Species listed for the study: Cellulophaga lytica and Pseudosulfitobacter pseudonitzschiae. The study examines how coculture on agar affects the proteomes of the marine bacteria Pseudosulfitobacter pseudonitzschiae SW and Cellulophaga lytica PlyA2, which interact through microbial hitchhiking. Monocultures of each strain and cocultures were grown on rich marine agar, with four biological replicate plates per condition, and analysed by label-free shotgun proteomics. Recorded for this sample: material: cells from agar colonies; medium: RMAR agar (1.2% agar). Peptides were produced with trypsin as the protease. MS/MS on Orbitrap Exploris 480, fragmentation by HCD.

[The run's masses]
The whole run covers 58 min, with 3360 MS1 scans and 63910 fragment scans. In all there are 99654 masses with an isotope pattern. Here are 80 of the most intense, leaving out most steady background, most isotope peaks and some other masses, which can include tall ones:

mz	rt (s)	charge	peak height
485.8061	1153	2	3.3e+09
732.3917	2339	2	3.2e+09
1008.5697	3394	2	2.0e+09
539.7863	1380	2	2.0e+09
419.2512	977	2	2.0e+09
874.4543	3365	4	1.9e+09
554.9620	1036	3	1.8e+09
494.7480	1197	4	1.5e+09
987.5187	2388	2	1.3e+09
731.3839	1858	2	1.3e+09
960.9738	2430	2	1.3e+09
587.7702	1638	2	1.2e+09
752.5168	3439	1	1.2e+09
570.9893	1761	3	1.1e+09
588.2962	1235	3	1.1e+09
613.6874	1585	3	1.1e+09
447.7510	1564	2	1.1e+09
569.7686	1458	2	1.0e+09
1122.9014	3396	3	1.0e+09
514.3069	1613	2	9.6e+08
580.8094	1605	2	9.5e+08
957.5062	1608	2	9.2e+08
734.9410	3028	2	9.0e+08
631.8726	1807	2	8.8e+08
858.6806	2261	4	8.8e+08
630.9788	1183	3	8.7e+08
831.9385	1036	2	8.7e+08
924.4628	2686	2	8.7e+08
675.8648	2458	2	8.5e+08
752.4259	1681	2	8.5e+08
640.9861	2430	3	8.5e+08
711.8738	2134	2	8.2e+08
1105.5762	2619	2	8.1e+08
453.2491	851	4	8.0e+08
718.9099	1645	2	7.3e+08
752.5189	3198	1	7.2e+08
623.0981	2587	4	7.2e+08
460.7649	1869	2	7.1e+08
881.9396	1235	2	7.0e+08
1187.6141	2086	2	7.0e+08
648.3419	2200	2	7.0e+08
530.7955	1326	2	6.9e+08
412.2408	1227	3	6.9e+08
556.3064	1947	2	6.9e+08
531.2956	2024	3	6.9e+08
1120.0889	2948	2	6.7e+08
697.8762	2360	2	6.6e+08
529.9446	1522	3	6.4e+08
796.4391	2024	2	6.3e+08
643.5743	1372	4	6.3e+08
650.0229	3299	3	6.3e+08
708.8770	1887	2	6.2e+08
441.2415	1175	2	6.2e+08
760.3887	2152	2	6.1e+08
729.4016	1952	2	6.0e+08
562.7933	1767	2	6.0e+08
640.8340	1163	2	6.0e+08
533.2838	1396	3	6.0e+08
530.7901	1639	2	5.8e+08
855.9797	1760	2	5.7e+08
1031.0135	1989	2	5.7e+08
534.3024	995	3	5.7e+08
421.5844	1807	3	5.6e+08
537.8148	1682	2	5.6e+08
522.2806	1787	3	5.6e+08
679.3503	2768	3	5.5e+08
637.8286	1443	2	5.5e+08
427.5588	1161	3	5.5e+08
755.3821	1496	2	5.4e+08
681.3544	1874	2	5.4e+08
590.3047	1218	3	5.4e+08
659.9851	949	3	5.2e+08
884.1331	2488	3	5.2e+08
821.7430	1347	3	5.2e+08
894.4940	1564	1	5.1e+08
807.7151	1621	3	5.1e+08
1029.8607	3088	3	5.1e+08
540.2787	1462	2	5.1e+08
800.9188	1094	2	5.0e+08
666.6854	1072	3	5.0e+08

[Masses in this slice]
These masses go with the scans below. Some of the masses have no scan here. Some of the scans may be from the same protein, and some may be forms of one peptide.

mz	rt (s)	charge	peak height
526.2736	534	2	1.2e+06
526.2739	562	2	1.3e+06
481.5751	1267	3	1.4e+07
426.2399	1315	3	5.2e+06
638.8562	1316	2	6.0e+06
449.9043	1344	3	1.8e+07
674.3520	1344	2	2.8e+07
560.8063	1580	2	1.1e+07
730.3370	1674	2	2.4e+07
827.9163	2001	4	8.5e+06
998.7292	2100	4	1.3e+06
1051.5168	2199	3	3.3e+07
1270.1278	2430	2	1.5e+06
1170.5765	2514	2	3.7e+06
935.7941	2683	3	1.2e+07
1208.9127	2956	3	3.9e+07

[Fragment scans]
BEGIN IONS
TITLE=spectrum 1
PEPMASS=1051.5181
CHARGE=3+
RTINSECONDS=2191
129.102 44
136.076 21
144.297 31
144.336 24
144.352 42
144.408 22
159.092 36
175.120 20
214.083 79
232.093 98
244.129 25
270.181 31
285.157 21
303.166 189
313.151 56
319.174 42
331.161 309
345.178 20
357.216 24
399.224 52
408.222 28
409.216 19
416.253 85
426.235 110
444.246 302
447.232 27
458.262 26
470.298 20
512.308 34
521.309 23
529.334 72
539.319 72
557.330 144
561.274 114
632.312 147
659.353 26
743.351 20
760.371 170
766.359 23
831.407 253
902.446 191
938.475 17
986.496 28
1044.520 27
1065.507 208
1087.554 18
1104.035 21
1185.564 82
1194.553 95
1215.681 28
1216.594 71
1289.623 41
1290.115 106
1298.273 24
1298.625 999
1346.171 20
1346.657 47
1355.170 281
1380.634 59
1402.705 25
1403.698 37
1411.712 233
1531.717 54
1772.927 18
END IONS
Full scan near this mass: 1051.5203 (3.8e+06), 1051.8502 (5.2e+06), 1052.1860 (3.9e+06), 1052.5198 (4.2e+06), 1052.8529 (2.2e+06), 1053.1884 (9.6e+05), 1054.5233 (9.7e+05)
Assigned peaks: 175.120 y1, 319.174 y3, 447.232 y4, 561.274 y5, 632.312 y6, 760.371 y7, 831.407 y8, 902.446 y9, 1065.507 y10, 1194.553 y11, 1380.634 y12, 1104.035 y19++, 1185.564 y20++, 1298.625 y22++, 1411.712 y24++, 232.093 b3, 331.161 b4, 444.246 b5, 557.330 b6, 1215.681 b11, 1772.927 b16, 1044.520 b18++, 743.351 y7-NH3, 1402.705 y24-H2O++, 214.083 b3-H2O, 313.151 b4-H2O, 426.235 b5-H2O, 539.319 b6-H2O, 303.166 a4, 416.253 a5, 529.334 a6, 244.129 int SGV, 270.181 int GVI, 357.216 int SGVI, 659.353 int PEYRL, 136.076 imm. Y, 159.092 imm. W
Top hit: SSGVILPEYRLPTETEWEYAAQANQGSR - very high
Source protein: Gliding motility-associated lipoprotein GldJ (Celly_2068, F0REB5)

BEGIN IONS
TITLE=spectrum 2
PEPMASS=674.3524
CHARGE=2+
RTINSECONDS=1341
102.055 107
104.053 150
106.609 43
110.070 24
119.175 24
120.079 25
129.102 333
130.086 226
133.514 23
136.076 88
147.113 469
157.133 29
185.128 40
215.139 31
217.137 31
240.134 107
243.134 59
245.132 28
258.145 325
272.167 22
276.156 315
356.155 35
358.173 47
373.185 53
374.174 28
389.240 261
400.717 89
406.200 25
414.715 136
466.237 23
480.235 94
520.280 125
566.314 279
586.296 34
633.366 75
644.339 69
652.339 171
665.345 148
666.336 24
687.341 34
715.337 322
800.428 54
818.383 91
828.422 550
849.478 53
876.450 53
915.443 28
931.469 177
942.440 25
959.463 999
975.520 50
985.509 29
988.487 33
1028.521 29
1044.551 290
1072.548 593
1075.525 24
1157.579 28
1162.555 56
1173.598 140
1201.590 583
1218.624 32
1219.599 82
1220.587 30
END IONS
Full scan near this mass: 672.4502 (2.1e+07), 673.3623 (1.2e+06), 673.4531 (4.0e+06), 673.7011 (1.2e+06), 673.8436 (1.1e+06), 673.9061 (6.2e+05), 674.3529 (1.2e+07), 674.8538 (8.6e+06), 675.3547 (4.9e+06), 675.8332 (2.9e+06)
Assigned peaks: 147.113 y1, 276.156 y2, 389.240 y3, 520.280 y4, 633.366 y5, 876.450 y7, 975.520 y8, 566.314 y9++, 373.185 b3, 586.296 b5, 715.337 b6, 358.173 b6++, 828.422 b7, 414.715 b7++, 959.463 b8, 480.235 b8++, 1072.548 b9, 1201.590 b10, 129.102 y1-H2O, 130.086 y1-NH3, 258.145 y2-H2O, 356.155 b3-NH3, 406.200 b7-NH3++, 942.440 b8-NH3, 687.341 a6, 800.428 a7, 931.469 a8, 1044.551 a9, 1173.598 a10, 665.345 p-H2O++, 215.139 int EL-CO, 217.137 int LM-CO, 243.134 int EL, 245.132 int LM, 374.174 int ELM, 102.055 imm. E, 104.053 imm. M
Top hit: TDRVNELMLEK - very high
Source protein: Gliding motility-associated lipoprotein GldJ (Celly_2068, F0REB5)

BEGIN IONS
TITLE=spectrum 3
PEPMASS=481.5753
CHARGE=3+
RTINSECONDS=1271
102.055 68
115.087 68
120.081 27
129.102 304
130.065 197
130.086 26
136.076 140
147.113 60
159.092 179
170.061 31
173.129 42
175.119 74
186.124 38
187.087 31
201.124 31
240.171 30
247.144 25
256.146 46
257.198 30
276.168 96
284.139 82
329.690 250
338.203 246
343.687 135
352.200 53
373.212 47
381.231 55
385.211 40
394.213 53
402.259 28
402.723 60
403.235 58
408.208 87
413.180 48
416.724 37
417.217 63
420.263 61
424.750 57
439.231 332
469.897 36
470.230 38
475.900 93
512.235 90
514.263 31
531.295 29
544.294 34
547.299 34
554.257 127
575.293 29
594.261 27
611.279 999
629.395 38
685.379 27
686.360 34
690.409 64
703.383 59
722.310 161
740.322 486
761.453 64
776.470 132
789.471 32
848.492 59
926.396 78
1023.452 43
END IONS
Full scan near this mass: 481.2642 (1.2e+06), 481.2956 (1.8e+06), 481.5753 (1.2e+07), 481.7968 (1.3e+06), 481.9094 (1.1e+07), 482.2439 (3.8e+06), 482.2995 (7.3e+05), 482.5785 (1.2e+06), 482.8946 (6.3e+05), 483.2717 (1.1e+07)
Assigned peaks: 175.119 y1, 276.168 y2, 439.231 y3, 554.257 y4, 611.279 y5, 740.322 y6, 926.396 y7, 1023.452 y8, 512.235 y8++, 257.198 b2, 129.102 b2++, 420.263 b3, 703.383 b5, 352.200 b5++, 416.724 b6++, 594.261 y5-NH3, 722.310 y6-H2O, 240.171 b2-NH3, 403.235 b3-NH3, 685.379 b5-H2O, 686.360 b5-NH3, 343.687 b5-NH3++, 408.208 b6-NH3++, 475.900 p-NH3+++, 256.146 int PW-CO, 284.139 int PW, 413.180 int PWE, 102.055 imm. E, 136.076 imm. Y, 159.092 imm. W
Top hit: KKYPWEGDYTR - very high
Source protein: Gliding motility-associated lipoprotein GldJ (Celly_2068, F0REB5)

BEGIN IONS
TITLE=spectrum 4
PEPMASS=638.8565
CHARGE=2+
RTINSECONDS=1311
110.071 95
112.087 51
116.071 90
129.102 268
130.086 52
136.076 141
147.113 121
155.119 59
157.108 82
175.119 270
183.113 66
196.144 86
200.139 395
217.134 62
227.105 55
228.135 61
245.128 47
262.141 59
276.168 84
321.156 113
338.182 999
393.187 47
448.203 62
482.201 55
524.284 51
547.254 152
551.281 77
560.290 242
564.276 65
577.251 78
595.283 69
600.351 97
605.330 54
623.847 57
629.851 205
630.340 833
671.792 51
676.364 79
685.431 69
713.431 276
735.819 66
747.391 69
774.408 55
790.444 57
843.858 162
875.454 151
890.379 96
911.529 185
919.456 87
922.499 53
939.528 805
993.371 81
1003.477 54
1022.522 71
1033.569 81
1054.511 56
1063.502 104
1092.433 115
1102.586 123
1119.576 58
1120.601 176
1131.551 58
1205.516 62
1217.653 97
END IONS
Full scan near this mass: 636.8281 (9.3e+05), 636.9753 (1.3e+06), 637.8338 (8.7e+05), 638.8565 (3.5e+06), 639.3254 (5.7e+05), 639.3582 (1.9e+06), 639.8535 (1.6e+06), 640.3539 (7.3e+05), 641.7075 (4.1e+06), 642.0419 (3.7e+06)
Assigned peaks: 175.119 y1, 338.182 y2, 564.276 y4, 790.444 y6, 1033.569 y9, 1120.601 y10, 600.351 b6, 713.431 b7, 939.528 b9, 1102.586 b10, 157.108 y1-H2O, 321.156 y2-NH3, 547.254 y4-NH3, 922.499 b9-NH3, 685.431 a7, 911.529 a9, 629.851 p-H2O++, 630.340 p-NH3++, 227.105 int PE, 112.087 imm. R-NH3, 136.076 imm. Y
Top hit: RSSGVILPEYR - very high
Source protein: Gliding motility-associated lipoprotein GldJ (Celly_2068, F0REB5)

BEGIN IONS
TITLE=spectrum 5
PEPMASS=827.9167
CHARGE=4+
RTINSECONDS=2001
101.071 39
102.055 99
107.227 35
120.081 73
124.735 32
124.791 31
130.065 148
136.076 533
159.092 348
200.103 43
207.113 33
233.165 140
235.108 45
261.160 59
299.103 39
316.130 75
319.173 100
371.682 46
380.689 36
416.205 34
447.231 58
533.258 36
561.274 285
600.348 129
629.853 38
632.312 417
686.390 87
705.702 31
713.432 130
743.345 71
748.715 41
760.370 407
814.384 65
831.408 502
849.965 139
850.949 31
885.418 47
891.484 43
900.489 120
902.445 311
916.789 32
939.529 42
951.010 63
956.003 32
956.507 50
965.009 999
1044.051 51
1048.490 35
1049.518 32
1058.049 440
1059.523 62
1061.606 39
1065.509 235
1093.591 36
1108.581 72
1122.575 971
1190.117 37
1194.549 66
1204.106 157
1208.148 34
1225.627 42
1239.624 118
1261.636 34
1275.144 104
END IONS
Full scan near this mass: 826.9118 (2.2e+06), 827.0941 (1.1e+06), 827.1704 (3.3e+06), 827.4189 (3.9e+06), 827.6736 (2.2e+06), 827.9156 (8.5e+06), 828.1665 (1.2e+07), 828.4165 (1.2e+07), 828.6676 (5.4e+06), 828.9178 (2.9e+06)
Against scan 1, the neutral mass is about 156.11 Da heavier. The peaks in common include scan 1's y4, y5, y6, y7, y8, y9, y10 and y11. Moved by the same mass, divided by the ion's charge: scan 1's b5 to 600.348 (b6 here), b6 to 713.432 (b7 here), b18++ to 1122.575 (b19++ here).
Assigned peaks: 319.173 y3, 447.231 y4, 561.274 y5, 632.312 y6, 760.370 y7, 380.689 y7++, 831.408 y8, 416.205 y8++, 902.445 y9, 1065.509 y10, 533.258 y10++, 1194.549 y11, 600.348 b6, 713.432 b7, 939.529 b9, 629.853 b11++, 686.390 b12++, 849.965 b15++, 900.489 b16++, 965.009 b17++, 1058.049 b18++, 705.702 b18+++, 1122.575 b19++, 748.715 b19+++, 1204.106 b20++, 1239.624 b21++, 1275.144 b22++, 916.789 b24+++, 743.345 y7-NH3, 371.682 y7-H2O++, 814.384 y8-NH3, 885.418 y9-NH3, 1048.490 y10-NH3, 891.484 b16-H2O++, 956.003 b17-H2O++, 200.103 int AQ, 207.113 int YA-CO, 235.108 int YA, 316.130 int EW, 101.071 imm. Q, 102.055 imm. E, 136.076 imm. Y, 159.092 imm. W, 956.507 b17-H2O++ iso1
Top hit: RSSGVILPEYRLPTETEWEYAAQANQGSR - very high
Source protein: Gliding motility-associated lipoprotein GldJ (Celly_2068, F0REB5)

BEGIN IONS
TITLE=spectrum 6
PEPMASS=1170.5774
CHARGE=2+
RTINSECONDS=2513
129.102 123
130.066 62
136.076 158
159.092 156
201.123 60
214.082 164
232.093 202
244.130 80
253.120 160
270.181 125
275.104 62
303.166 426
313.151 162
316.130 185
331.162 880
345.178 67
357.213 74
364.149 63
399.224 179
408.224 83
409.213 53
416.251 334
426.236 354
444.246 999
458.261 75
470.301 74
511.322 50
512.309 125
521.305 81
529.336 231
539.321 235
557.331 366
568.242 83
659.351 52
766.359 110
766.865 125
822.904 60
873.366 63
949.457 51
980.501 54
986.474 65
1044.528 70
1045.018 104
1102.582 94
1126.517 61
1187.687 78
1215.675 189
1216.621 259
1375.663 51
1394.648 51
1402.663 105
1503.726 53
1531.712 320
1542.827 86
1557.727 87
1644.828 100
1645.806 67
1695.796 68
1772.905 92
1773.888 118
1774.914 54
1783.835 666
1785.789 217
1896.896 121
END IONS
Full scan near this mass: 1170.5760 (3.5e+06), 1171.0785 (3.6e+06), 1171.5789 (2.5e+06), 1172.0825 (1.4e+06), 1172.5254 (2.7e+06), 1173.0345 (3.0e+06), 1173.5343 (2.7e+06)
Compared with scan 1, the neutral mass is about 812.39 Da lighter. Shared peaks include that scan's b3, b4, b5, b6, b11, b16 and b18++. Shifted by that mass: scan 1's y10 to 253.120 (y2 here), y12 to 568.242 (y4 here).
Assigned peaks: 253.120 y2, 568.242 y4, 1394.648 y11, 1557.727 y12, 1783.835 y14, 1896.896 y15, 232.093 b3, 331.162 b4, 444.246 b5, 557.331 b6, 1102.582 b10, 1215.675 b11, 1542.827 b14, 1772.905 b16, 1044.528 b18++, 364.149 y3-H2O, 214.082 b3-H2O, 313.151 b4-H2O, 426.236 b5-H2O, 539.321 b6-H2O, 303.166 a4, 416.251 a5, 529.336 a6, 1187.687 a11, 244.130 int SGV, 270.181 int GVI, 316.130 int EW, 357.213 int SGVI, 659.351 int PEYRL, 136.076 imm. Y, 159.092 imm. W
Top hit: SSGVILPEYRLPTETEWEYA - very high
Source protein: Gliding motility-associated lipoprotein GldJ (Celly_2068, F0REB5)

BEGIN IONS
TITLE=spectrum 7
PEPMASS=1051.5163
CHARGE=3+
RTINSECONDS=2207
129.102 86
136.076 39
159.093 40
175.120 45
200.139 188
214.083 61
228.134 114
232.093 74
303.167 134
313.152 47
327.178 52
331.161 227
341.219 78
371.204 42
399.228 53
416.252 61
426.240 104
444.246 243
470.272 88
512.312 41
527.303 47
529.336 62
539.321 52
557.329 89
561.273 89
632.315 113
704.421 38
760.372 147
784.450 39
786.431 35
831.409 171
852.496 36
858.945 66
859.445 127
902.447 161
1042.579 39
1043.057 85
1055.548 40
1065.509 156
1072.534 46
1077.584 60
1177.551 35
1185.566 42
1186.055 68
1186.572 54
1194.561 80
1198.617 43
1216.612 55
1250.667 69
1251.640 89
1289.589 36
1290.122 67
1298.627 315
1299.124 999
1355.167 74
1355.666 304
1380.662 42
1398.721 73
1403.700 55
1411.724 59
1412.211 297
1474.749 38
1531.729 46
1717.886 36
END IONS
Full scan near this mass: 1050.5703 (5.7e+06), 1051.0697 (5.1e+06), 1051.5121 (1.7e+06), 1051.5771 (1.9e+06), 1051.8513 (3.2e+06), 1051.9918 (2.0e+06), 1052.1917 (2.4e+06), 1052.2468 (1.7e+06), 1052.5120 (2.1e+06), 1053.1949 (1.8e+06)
Same precursor as scan 1 and at about the same time. The peaks in common include scan 1's y6, y7, y8, y9, y10, y11, y20++ and y22++.
Assigned peaks: 175.120 y1, 561.273 y5, 632.315 y6, 760.372 y7, 831.409 y8, 902.447 y9, 1065.509 y10, 1194.561 y11, 1185.566 y20++, 1298.627 y22++, 1355.167 y23++, 232.093 b3, 331.161 b4, 444.246 b5, 557.329 b6, 1289.589 y22-H2O++, 214.083 b3-H2O, 313.152 b4-H2O, 426.240 b5-H2O, 539.321 b6-H2O, 303.167 a4, 416.252 a5, 529.336 a6, 136.076 imm. Y, 159.093 imm. W
Top hit: SSGVILPEYRLPTETEWEYAAQANQGSR - high
Source protein: Gliding motility-associated lipoprotein GldJ (Celly_2068, F0REB5)

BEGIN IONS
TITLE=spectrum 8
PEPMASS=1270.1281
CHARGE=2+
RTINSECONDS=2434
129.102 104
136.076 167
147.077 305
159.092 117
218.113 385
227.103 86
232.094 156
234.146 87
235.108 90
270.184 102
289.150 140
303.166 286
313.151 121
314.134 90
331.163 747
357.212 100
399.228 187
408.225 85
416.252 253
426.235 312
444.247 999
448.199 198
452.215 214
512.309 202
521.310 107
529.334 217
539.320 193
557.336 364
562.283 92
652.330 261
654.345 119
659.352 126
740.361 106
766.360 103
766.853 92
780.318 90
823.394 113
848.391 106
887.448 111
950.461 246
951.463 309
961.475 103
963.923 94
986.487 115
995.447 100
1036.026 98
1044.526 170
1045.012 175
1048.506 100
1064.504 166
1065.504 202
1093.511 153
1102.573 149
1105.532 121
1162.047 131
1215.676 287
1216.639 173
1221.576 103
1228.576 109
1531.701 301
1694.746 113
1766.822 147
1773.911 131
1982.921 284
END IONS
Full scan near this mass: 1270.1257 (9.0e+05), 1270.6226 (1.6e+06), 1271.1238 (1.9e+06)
Compared with scan 6, the neutral mass is about 199.10 Da heavier. The peaks in common include scan 6's b3, b4, b5, b6, b11 and b18++. Moved by the same mass: that scan's y2 to 452.215 (y4 here), y14 to 1982.921 (y16 here).
Assigned peaks: 147.077 y1, 218.113 y2, 289.150 y3, 452.215 y4, 1982.921 y16, 1048.506 y17++, 232.094 b3, 331.163 b4, 444.247 b5, 557.336 b6, 1215.676 b11, 1044.526 b18++, 313.151 b4-H2O, 426.235 b5-H2O, 539.320 b6-H2O, 303.166 a4, 416.252 a5, 529.334 a6, 227.103 int PE, 235.108 int YA, 270.184 int GVI, 357.212 int SGVI, 659.352 int PEYRL, 136.076 imm. Y, 159.092 imm. W
Top hit: SSGVILPEYRLPTETEWEYAAQ - high
Source protein: Gliding motility-associated lipoprotein GldJ (Celly_2068, F0REB5)

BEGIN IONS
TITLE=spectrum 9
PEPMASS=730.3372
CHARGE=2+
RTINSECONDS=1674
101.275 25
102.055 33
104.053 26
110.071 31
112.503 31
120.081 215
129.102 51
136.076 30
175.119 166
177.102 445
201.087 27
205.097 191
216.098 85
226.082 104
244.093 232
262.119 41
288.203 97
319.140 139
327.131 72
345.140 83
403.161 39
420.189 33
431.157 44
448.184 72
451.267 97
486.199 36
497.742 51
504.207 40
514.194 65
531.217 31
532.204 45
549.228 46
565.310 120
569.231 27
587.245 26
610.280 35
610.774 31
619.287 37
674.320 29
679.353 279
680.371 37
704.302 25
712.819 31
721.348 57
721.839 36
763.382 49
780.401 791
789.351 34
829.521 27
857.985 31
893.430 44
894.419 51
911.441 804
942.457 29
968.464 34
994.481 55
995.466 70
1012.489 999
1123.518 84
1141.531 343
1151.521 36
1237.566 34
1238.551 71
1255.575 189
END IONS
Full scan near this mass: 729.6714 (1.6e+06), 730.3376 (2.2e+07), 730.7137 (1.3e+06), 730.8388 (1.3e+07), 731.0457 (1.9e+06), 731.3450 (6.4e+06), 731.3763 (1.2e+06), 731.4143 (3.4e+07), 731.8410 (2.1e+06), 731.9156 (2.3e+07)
Assigned peaks: 175.119 y1, 288.203 y2, 451.267 y3, 565.310 y4, 679.353 y5, 780.401 y6, 911.441 y7, 1012.489 y8, 1141.531 y9, 1255.575 y10, 205.097 b2, 319.140 b3, 448.184 b4, 549.228 b5, 763.382 y6-NH3, 893.430 y7-H2O, 894.419 y7-NH3, 994.481 y8-H2O, 995.466 y8-NH3, 497.742 y8-H2O++, 1123.518 y9-H2O, 1237.566 y10-H2O, 1238.551 y10-NH3, 619.287 y10-H2O++, 431.157 b4-NH3, 531.217 b5-H2O, 532.204 b5-NH3, 177.102 a2, 420.189 a4, 216.098 int TN, 226.082 int NE-H2O, 244.093 int NE, 262.119 int FN, 327.131 int NET-H2O, 345.140 int NET, 102.055 imm. E, 104.053 imm. M, 120.081 imm. F, 136.076 imm. Y
Top hit: GFNETMTNNYLR - very high
Source protein: Gliding motility-associated lipoprotein GldJ (Celly_2068, F0REB5)

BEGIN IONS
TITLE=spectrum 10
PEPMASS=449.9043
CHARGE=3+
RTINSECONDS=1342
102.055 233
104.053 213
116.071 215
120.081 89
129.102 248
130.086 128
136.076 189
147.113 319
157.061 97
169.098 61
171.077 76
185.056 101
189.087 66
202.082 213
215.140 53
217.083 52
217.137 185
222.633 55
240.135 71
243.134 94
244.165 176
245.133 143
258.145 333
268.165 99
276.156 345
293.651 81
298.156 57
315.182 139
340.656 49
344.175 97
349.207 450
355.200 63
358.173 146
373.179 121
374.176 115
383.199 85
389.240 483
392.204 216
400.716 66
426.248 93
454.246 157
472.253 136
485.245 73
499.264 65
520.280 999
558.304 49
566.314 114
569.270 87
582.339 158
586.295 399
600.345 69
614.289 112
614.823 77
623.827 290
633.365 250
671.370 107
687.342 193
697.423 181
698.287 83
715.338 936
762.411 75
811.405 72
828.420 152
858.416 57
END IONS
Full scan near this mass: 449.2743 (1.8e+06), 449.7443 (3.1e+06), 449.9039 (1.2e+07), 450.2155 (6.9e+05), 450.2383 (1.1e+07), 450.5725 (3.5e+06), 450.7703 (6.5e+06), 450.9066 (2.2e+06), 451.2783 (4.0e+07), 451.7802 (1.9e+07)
The same neutral mass as scan 2, in a different charge state and at about the same time. The peaks in common include scan 2's b6++, b7, y1, y2, y3, y4, y5 and y9++.
Assigned peaks: 147.113 y1, 276.156 y2, 389.240 y3, 520.280 y4, 633.365 y5, 762.411 y6, 566.314 y9++, 623.827 y10++, 217.083 b2, 373.179 b3, 472.253 b4, 586.295 b5, 293.651 b5++, 715.338 b6, 358.173 b6++, 828.420 b7, 129.102 y1-H2O, 130.086 y1-NH3, 258.145 y2-H2O, 614.823 y10-H2O++, 454.246 b4-H2O, 569.270 b5-NH3, 189.087 a2, 687.342 a6, 215.140 int EL-CO, 217.137 int LM-CO, 243.134 int EL, 245.133 int LM, 374.176 int ELM, 485.245 int DRVN, 499.264 int RVNE, 102.055 imm. E, 104.053 imm. M
Top hit: TDRVNELMLEK - very high
Source protein: Gliding motility-associated lipoprotein GldJ (Celly_2068, F0REB5)

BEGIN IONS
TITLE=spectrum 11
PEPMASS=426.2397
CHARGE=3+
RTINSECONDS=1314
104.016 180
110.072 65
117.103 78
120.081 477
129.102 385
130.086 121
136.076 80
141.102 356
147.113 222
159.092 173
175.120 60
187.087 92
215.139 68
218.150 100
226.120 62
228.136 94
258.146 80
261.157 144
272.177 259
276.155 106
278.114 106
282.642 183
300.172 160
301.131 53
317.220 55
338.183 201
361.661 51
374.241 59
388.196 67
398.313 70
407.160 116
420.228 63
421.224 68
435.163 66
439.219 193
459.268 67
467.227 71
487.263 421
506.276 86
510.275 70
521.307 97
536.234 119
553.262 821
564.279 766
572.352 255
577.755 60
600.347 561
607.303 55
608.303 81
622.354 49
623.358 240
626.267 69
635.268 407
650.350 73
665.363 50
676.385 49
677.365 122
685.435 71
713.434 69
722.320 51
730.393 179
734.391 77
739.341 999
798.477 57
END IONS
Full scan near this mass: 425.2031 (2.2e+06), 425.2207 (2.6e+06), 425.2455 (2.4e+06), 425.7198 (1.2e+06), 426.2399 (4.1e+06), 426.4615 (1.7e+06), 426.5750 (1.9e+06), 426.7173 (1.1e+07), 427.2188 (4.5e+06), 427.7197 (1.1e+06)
Same neutral mass as scan 4, in a different charge state and at about the same time. Recurring here: scan 4's b6, b7, y1, y2 and y4.
Assigned peaks: 175.120 y1, 338.183 y2, 467.227 y3, 564.279 y4, 282.642 y4++, 677.365 y5, 388.196 b4, 487.263 b5, 600.347 b6, 713.434 b7, 459.268 a5, 572.352 a6, 685.435 a7, 136.076 imm. Y
Top hit: RSSGVILPEYR - very high
Source protein: Gliding motility-associated lipoprotein GldJ (Celly_2068, F0REB5)

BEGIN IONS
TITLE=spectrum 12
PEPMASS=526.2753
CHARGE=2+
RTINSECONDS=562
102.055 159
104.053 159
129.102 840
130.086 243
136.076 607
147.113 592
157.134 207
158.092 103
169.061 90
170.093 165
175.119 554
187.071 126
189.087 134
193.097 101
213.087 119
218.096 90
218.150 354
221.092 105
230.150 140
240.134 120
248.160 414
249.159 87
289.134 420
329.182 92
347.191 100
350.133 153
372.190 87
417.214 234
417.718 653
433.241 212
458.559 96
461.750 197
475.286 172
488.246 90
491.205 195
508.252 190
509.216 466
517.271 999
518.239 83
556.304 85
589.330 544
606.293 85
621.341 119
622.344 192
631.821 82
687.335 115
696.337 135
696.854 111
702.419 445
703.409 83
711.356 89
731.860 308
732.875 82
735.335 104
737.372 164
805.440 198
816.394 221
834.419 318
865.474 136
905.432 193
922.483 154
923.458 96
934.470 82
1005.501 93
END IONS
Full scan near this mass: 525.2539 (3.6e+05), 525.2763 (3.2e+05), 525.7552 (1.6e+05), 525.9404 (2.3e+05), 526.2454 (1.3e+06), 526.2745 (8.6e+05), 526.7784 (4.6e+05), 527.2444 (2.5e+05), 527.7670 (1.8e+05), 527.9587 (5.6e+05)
Assigned peaks: 147.113 y1, 218.150 y2, 347.191 y3, 475.286 y4, 589.330 y5, 702.419 y6, 865.474 y7, 433.241 y7++, 922.483 y8, 461.750 y8++, 187.071 b2, 350.133 b3, 905.432 b8, 129.102 y1-H2O, 130.086 y1-NH3, 329.182 y3-H2O, 169.061 b2-H2O, 687.335 b6-H2O, 816.394 b7-H2O, 102.055 a1, 517.271 p-H2O++, 193.097 int GY-CO, 221.092 int GY, 136.076 imm. Y
Top hit: EGYLNKEAK - very high
Source protein: Gliding motility-associated lipoprotein GldJ (Celly_2068, F0REB5)

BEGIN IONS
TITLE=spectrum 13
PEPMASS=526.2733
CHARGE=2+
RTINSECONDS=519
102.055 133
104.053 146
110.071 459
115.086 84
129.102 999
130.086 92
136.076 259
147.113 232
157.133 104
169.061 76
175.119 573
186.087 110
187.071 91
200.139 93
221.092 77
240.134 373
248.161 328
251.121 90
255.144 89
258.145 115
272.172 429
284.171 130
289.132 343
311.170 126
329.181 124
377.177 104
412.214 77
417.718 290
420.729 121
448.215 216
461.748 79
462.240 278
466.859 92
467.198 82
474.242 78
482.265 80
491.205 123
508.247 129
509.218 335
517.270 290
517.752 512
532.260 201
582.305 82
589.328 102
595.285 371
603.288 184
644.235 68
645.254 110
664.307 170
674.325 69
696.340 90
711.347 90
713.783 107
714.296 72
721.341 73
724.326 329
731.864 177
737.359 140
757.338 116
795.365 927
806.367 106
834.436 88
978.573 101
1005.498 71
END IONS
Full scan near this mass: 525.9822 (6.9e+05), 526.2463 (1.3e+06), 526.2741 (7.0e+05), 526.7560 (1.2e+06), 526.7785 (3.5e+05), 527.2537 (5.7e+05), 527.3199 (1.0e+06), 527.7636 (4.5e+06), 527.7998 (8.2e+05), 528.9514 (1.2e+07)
Same precursor as scan 12. Shared peaks include that scan's b2, y1, y5 and y8++.
Assigned peaks: 147.113 y1, 589.328 y5, 461.748 y8++, 187.071 b2, 129.102 y1-H2O, 130.086 y1-NH3, 200.139 y2-H2O, 329.181 y3-H2O, 169.061 b2-H2O, 102.055 a1, 517.270 p-H2O++, 517.752 p-NH3++, 136.076 imm. Y
Top hit: EGYLNKEAK - high
Source protein: Gliding motility-associated lipoprotein GldJ (Celly_2068, F0REB5)

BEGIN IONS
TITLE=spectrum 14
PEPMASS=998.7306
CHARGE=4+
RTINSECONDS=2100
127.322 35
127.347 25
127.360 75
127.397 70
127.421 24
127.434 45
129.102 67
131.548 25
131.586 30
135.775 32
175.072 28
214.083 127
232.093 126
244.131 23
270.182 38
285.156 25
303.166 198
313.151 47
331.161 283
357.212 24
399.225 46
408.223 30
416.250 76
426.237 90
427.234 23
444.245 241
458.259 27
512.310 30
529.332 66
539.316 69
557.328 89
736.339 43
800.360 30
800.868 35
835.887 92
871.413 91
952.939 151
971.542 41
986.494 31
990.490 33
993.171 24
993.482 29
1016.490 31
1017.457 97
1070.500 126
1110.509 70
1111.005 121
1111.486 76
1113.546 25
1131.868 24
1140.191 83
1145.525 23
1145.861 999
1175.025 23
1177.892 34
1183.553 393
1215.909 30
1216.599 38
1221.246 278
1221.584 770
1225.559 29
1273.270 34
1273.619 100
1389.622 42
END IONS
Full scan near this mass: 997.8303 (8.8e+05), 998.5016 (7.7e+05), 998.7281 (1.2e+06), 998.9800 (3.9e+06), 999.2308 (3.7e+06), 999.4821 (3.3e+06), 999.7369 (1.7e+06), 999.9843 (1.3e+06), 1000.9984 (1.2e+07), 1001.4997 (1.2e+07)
Compared with scan 1, the neutral mass is about 839.36 Da heavier. Shared peaks include that scan's b3, b4, b5 and b6.
Assigned peaks: 736.339 y12++, 800.360 y13++, 835.887 y14++, 871.413 y15++, 952.939 y16++, 1017.457 y17++, 1110.509 y18++, 1175.025 y19++, 1225.559 y20++, 1070.500 y26+++, 1145.861 y28+++, 1183.553 y29+++, 1221.246 y30+++, 175.072 b2, 232.093 b3, 331.161 b4, 444.245 b5, 557.328 b6, 1273.270 b33+++, 214.083 b3-H2O, 313.151 b4-H2O, 426.237 b5-H2O, 539.316 b6-H2O, 303.166 a4, 416.250 a5, 529.332 a6, 244.131 int SGV, 270.182 int GVI, 357.212 int SGVI, 800.868 y13++ iso1, 1111.005 y18++ iso1, 1221.584 y30+++ iso1
Top hit: SSGVILPEYRLPTETEWEYAAQANQGSREYNNYR - high
Source protein: Gliding motility-associated lipoprotein GldJ (Celly_2068, F0REB5)

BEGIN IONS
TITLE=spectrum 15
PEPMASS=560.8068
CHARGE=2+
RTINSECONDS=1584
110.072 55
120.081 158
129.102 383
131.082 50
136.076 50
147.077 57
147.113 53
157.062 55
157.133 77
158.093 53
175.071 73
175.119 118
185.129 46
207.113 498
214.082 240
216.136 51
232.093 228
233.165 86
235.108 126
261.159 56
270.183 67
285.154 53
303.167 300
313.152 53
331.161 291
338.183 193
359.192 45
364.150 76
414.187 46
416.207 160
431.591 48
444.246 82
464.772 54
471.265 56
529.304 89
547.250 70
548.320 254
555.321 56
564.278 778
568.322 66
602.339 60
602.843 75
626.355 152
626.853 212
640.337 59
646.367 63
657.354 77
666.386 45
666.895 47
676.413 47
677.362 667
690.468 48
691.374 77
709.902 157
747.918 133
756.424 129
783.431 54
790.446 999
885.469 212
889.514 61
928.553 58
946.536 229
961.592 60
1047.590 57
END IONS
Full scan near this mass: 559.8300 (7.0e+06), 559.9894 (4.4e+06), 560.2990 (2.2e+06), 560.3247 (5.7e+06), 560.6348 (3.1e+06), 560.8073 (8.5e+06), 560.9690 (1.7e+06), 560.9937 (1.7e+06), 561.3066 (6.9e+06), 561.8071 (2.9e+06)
Against scan 11, the neutral mass is about 156.10 Da lighter. Recurring here: that scan's y1, y2, y4 and y5. Shifted by that mass: scan 11's b4 to 232.093 (b3 here), b5 to 331.161 (b4 here), b6 to 444.246 (b5 here).
Assigned peaks: 175.119 y1, 338.183 y2, 564.278 y4, 677.362 y5, 790.446 y6, 889.514 y7, 946.536 y8, 175.071 b2, 232.093 b3, 331.161 b4, 444.246 b5, 783.431 b8, 158.093 y1-NH3, 547.250 y4-NH3, 157.062 b2-H2O, 214.082 b3-H2O, 313.152 b4-H2O, 147.077 a2, 303.167 a4, 270.183 int GVI, 136.076 imm. Y
Top hit: SSGVILPEYR - very high
Source protein: Gliding motility-associated lipoprotein GldJ (Celly_2068, F0REB5)

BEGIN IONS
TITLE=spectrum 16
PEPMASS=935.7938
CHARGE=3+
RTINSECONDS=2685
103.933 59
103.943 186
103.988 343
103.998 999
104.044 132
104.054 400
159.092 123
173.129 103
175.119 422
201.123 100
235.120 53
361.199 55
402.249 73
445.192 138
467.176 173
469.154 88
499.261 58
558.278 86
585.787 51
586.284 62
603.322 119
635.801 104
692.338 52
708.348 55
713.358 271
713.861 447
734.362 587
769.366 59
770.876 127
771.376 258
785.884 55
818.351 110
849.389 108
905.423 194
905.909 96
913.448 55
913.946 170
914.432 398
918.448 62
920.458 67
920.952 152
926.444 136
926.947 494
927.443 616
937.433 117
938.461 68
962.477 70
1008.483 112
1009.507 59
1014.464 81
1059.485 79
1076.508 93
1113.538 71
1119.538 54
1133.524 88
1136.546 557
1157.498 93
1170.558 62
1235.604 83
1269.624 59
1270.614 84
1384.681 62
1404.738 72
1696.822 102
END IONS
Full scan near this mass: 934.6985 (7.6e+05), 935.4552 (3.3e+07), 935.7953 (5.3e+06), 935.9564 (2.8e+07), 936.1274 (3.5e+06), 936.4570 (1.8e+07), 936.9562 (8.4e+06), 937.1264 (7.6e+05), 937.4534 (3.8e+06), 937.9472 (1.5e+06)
Assigned peaks: 175.119 y1, 361.199 y2, 708.348 y5, 1008.483 y8, 1136.546 y9, 1235.604 y10, 235.120 b2, 818.351 b7, 1014.464 b9, 1113.538 b10, 1170.558 b11, 585.787 b11++, 1269.624 b12, 692.338 b13++, 1119.538 y9-NH3, 159.092 imm. W, 586.284 b11++ iso1
Top hit: HPGYAEYPVVGVNWVQATQFAEWR selected as M+1 - high
Source protein: Gliding motility-associated lipoprotein GldJ (Celly_2068, F0REB5)

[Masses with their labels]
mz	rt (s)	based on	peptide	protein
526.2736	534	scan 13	EGYLNKEAK	Gliding motility-associated lipoprotein GldJ (F0REB5)
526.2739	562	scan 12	EGYLNKEAK	Gliding motility-associated lipoprotein GldJ (F0REB5)
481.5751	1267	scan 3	KKYPWEGDYTR	Gliding motility-associated lipoprotein GldJ (F0REB5)
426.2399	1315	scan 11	RSSGVILPEYR	Gliding motility-associated lipoprotein GldJ (F0REB5)
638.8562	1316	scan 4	RSSGVILPEYR	Gliding motility-associated lipoprotein GldJ (F0REB5)
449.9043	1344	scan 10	TDRVNELMLEK	Gliding motility-associated lipoprotein GldJ (F0REB5)
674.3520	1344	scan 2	TDRVNELMLEK	Gliding motility-associated lipoprotein GldJ (F0REB5)
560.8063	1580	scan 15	SSGVILPEYR	Gliding motility-associated lipoprotein GldJ (F0REB5)
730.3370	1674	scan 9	GFNETMTNNYLR	Gliding motility-associated lipoprotein GldJ (F0REB5)
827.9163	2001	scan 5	RSSGVILPEYRLPTETEWEYAAQANQGSR	Gliding motility-associated lipoprotein GldJ (F0REB5)
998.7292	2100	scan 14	SSGVILPEYRLPTETEWEYAAQANQGSREYNNYR	Gliding motility-associated lipoprotein GldJ (F0REB5)
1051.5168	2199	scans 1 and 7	SSGVILPEYRLPTETEWEYAAQANQGSR	Gliding motility-associated lipoprotein GldJ (F0REB5)
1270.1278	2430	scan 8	SSGVILPEYRLPTETEWEYAAQ	Gliding motility-associated lipoprotein GldJ (F0REB5)
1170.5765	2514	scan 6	SSGVILPEYRLPTETEWEYA	Gliding motility-associated lipoprotein GldJ (F0REB5)
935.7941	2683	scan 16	HPGYAEYPVVGVNWVQATQFAEWR selected as M+1	Gliding motility-associated lipoprotein GldJ (F0REB5)
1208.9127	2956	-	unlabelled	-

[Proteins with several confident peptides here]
- Scans 1, 2, 3, 4, 5, 6, 7, 8, 9, 10, 11, 12, 13, 14, 15 and 16: 12 peptides of Gliding motility-associated lipoprotein GldJ (Celly_2068, F0REB5). These scans cover residues 143-198, 246-280 and 283-293 of its 555 residues.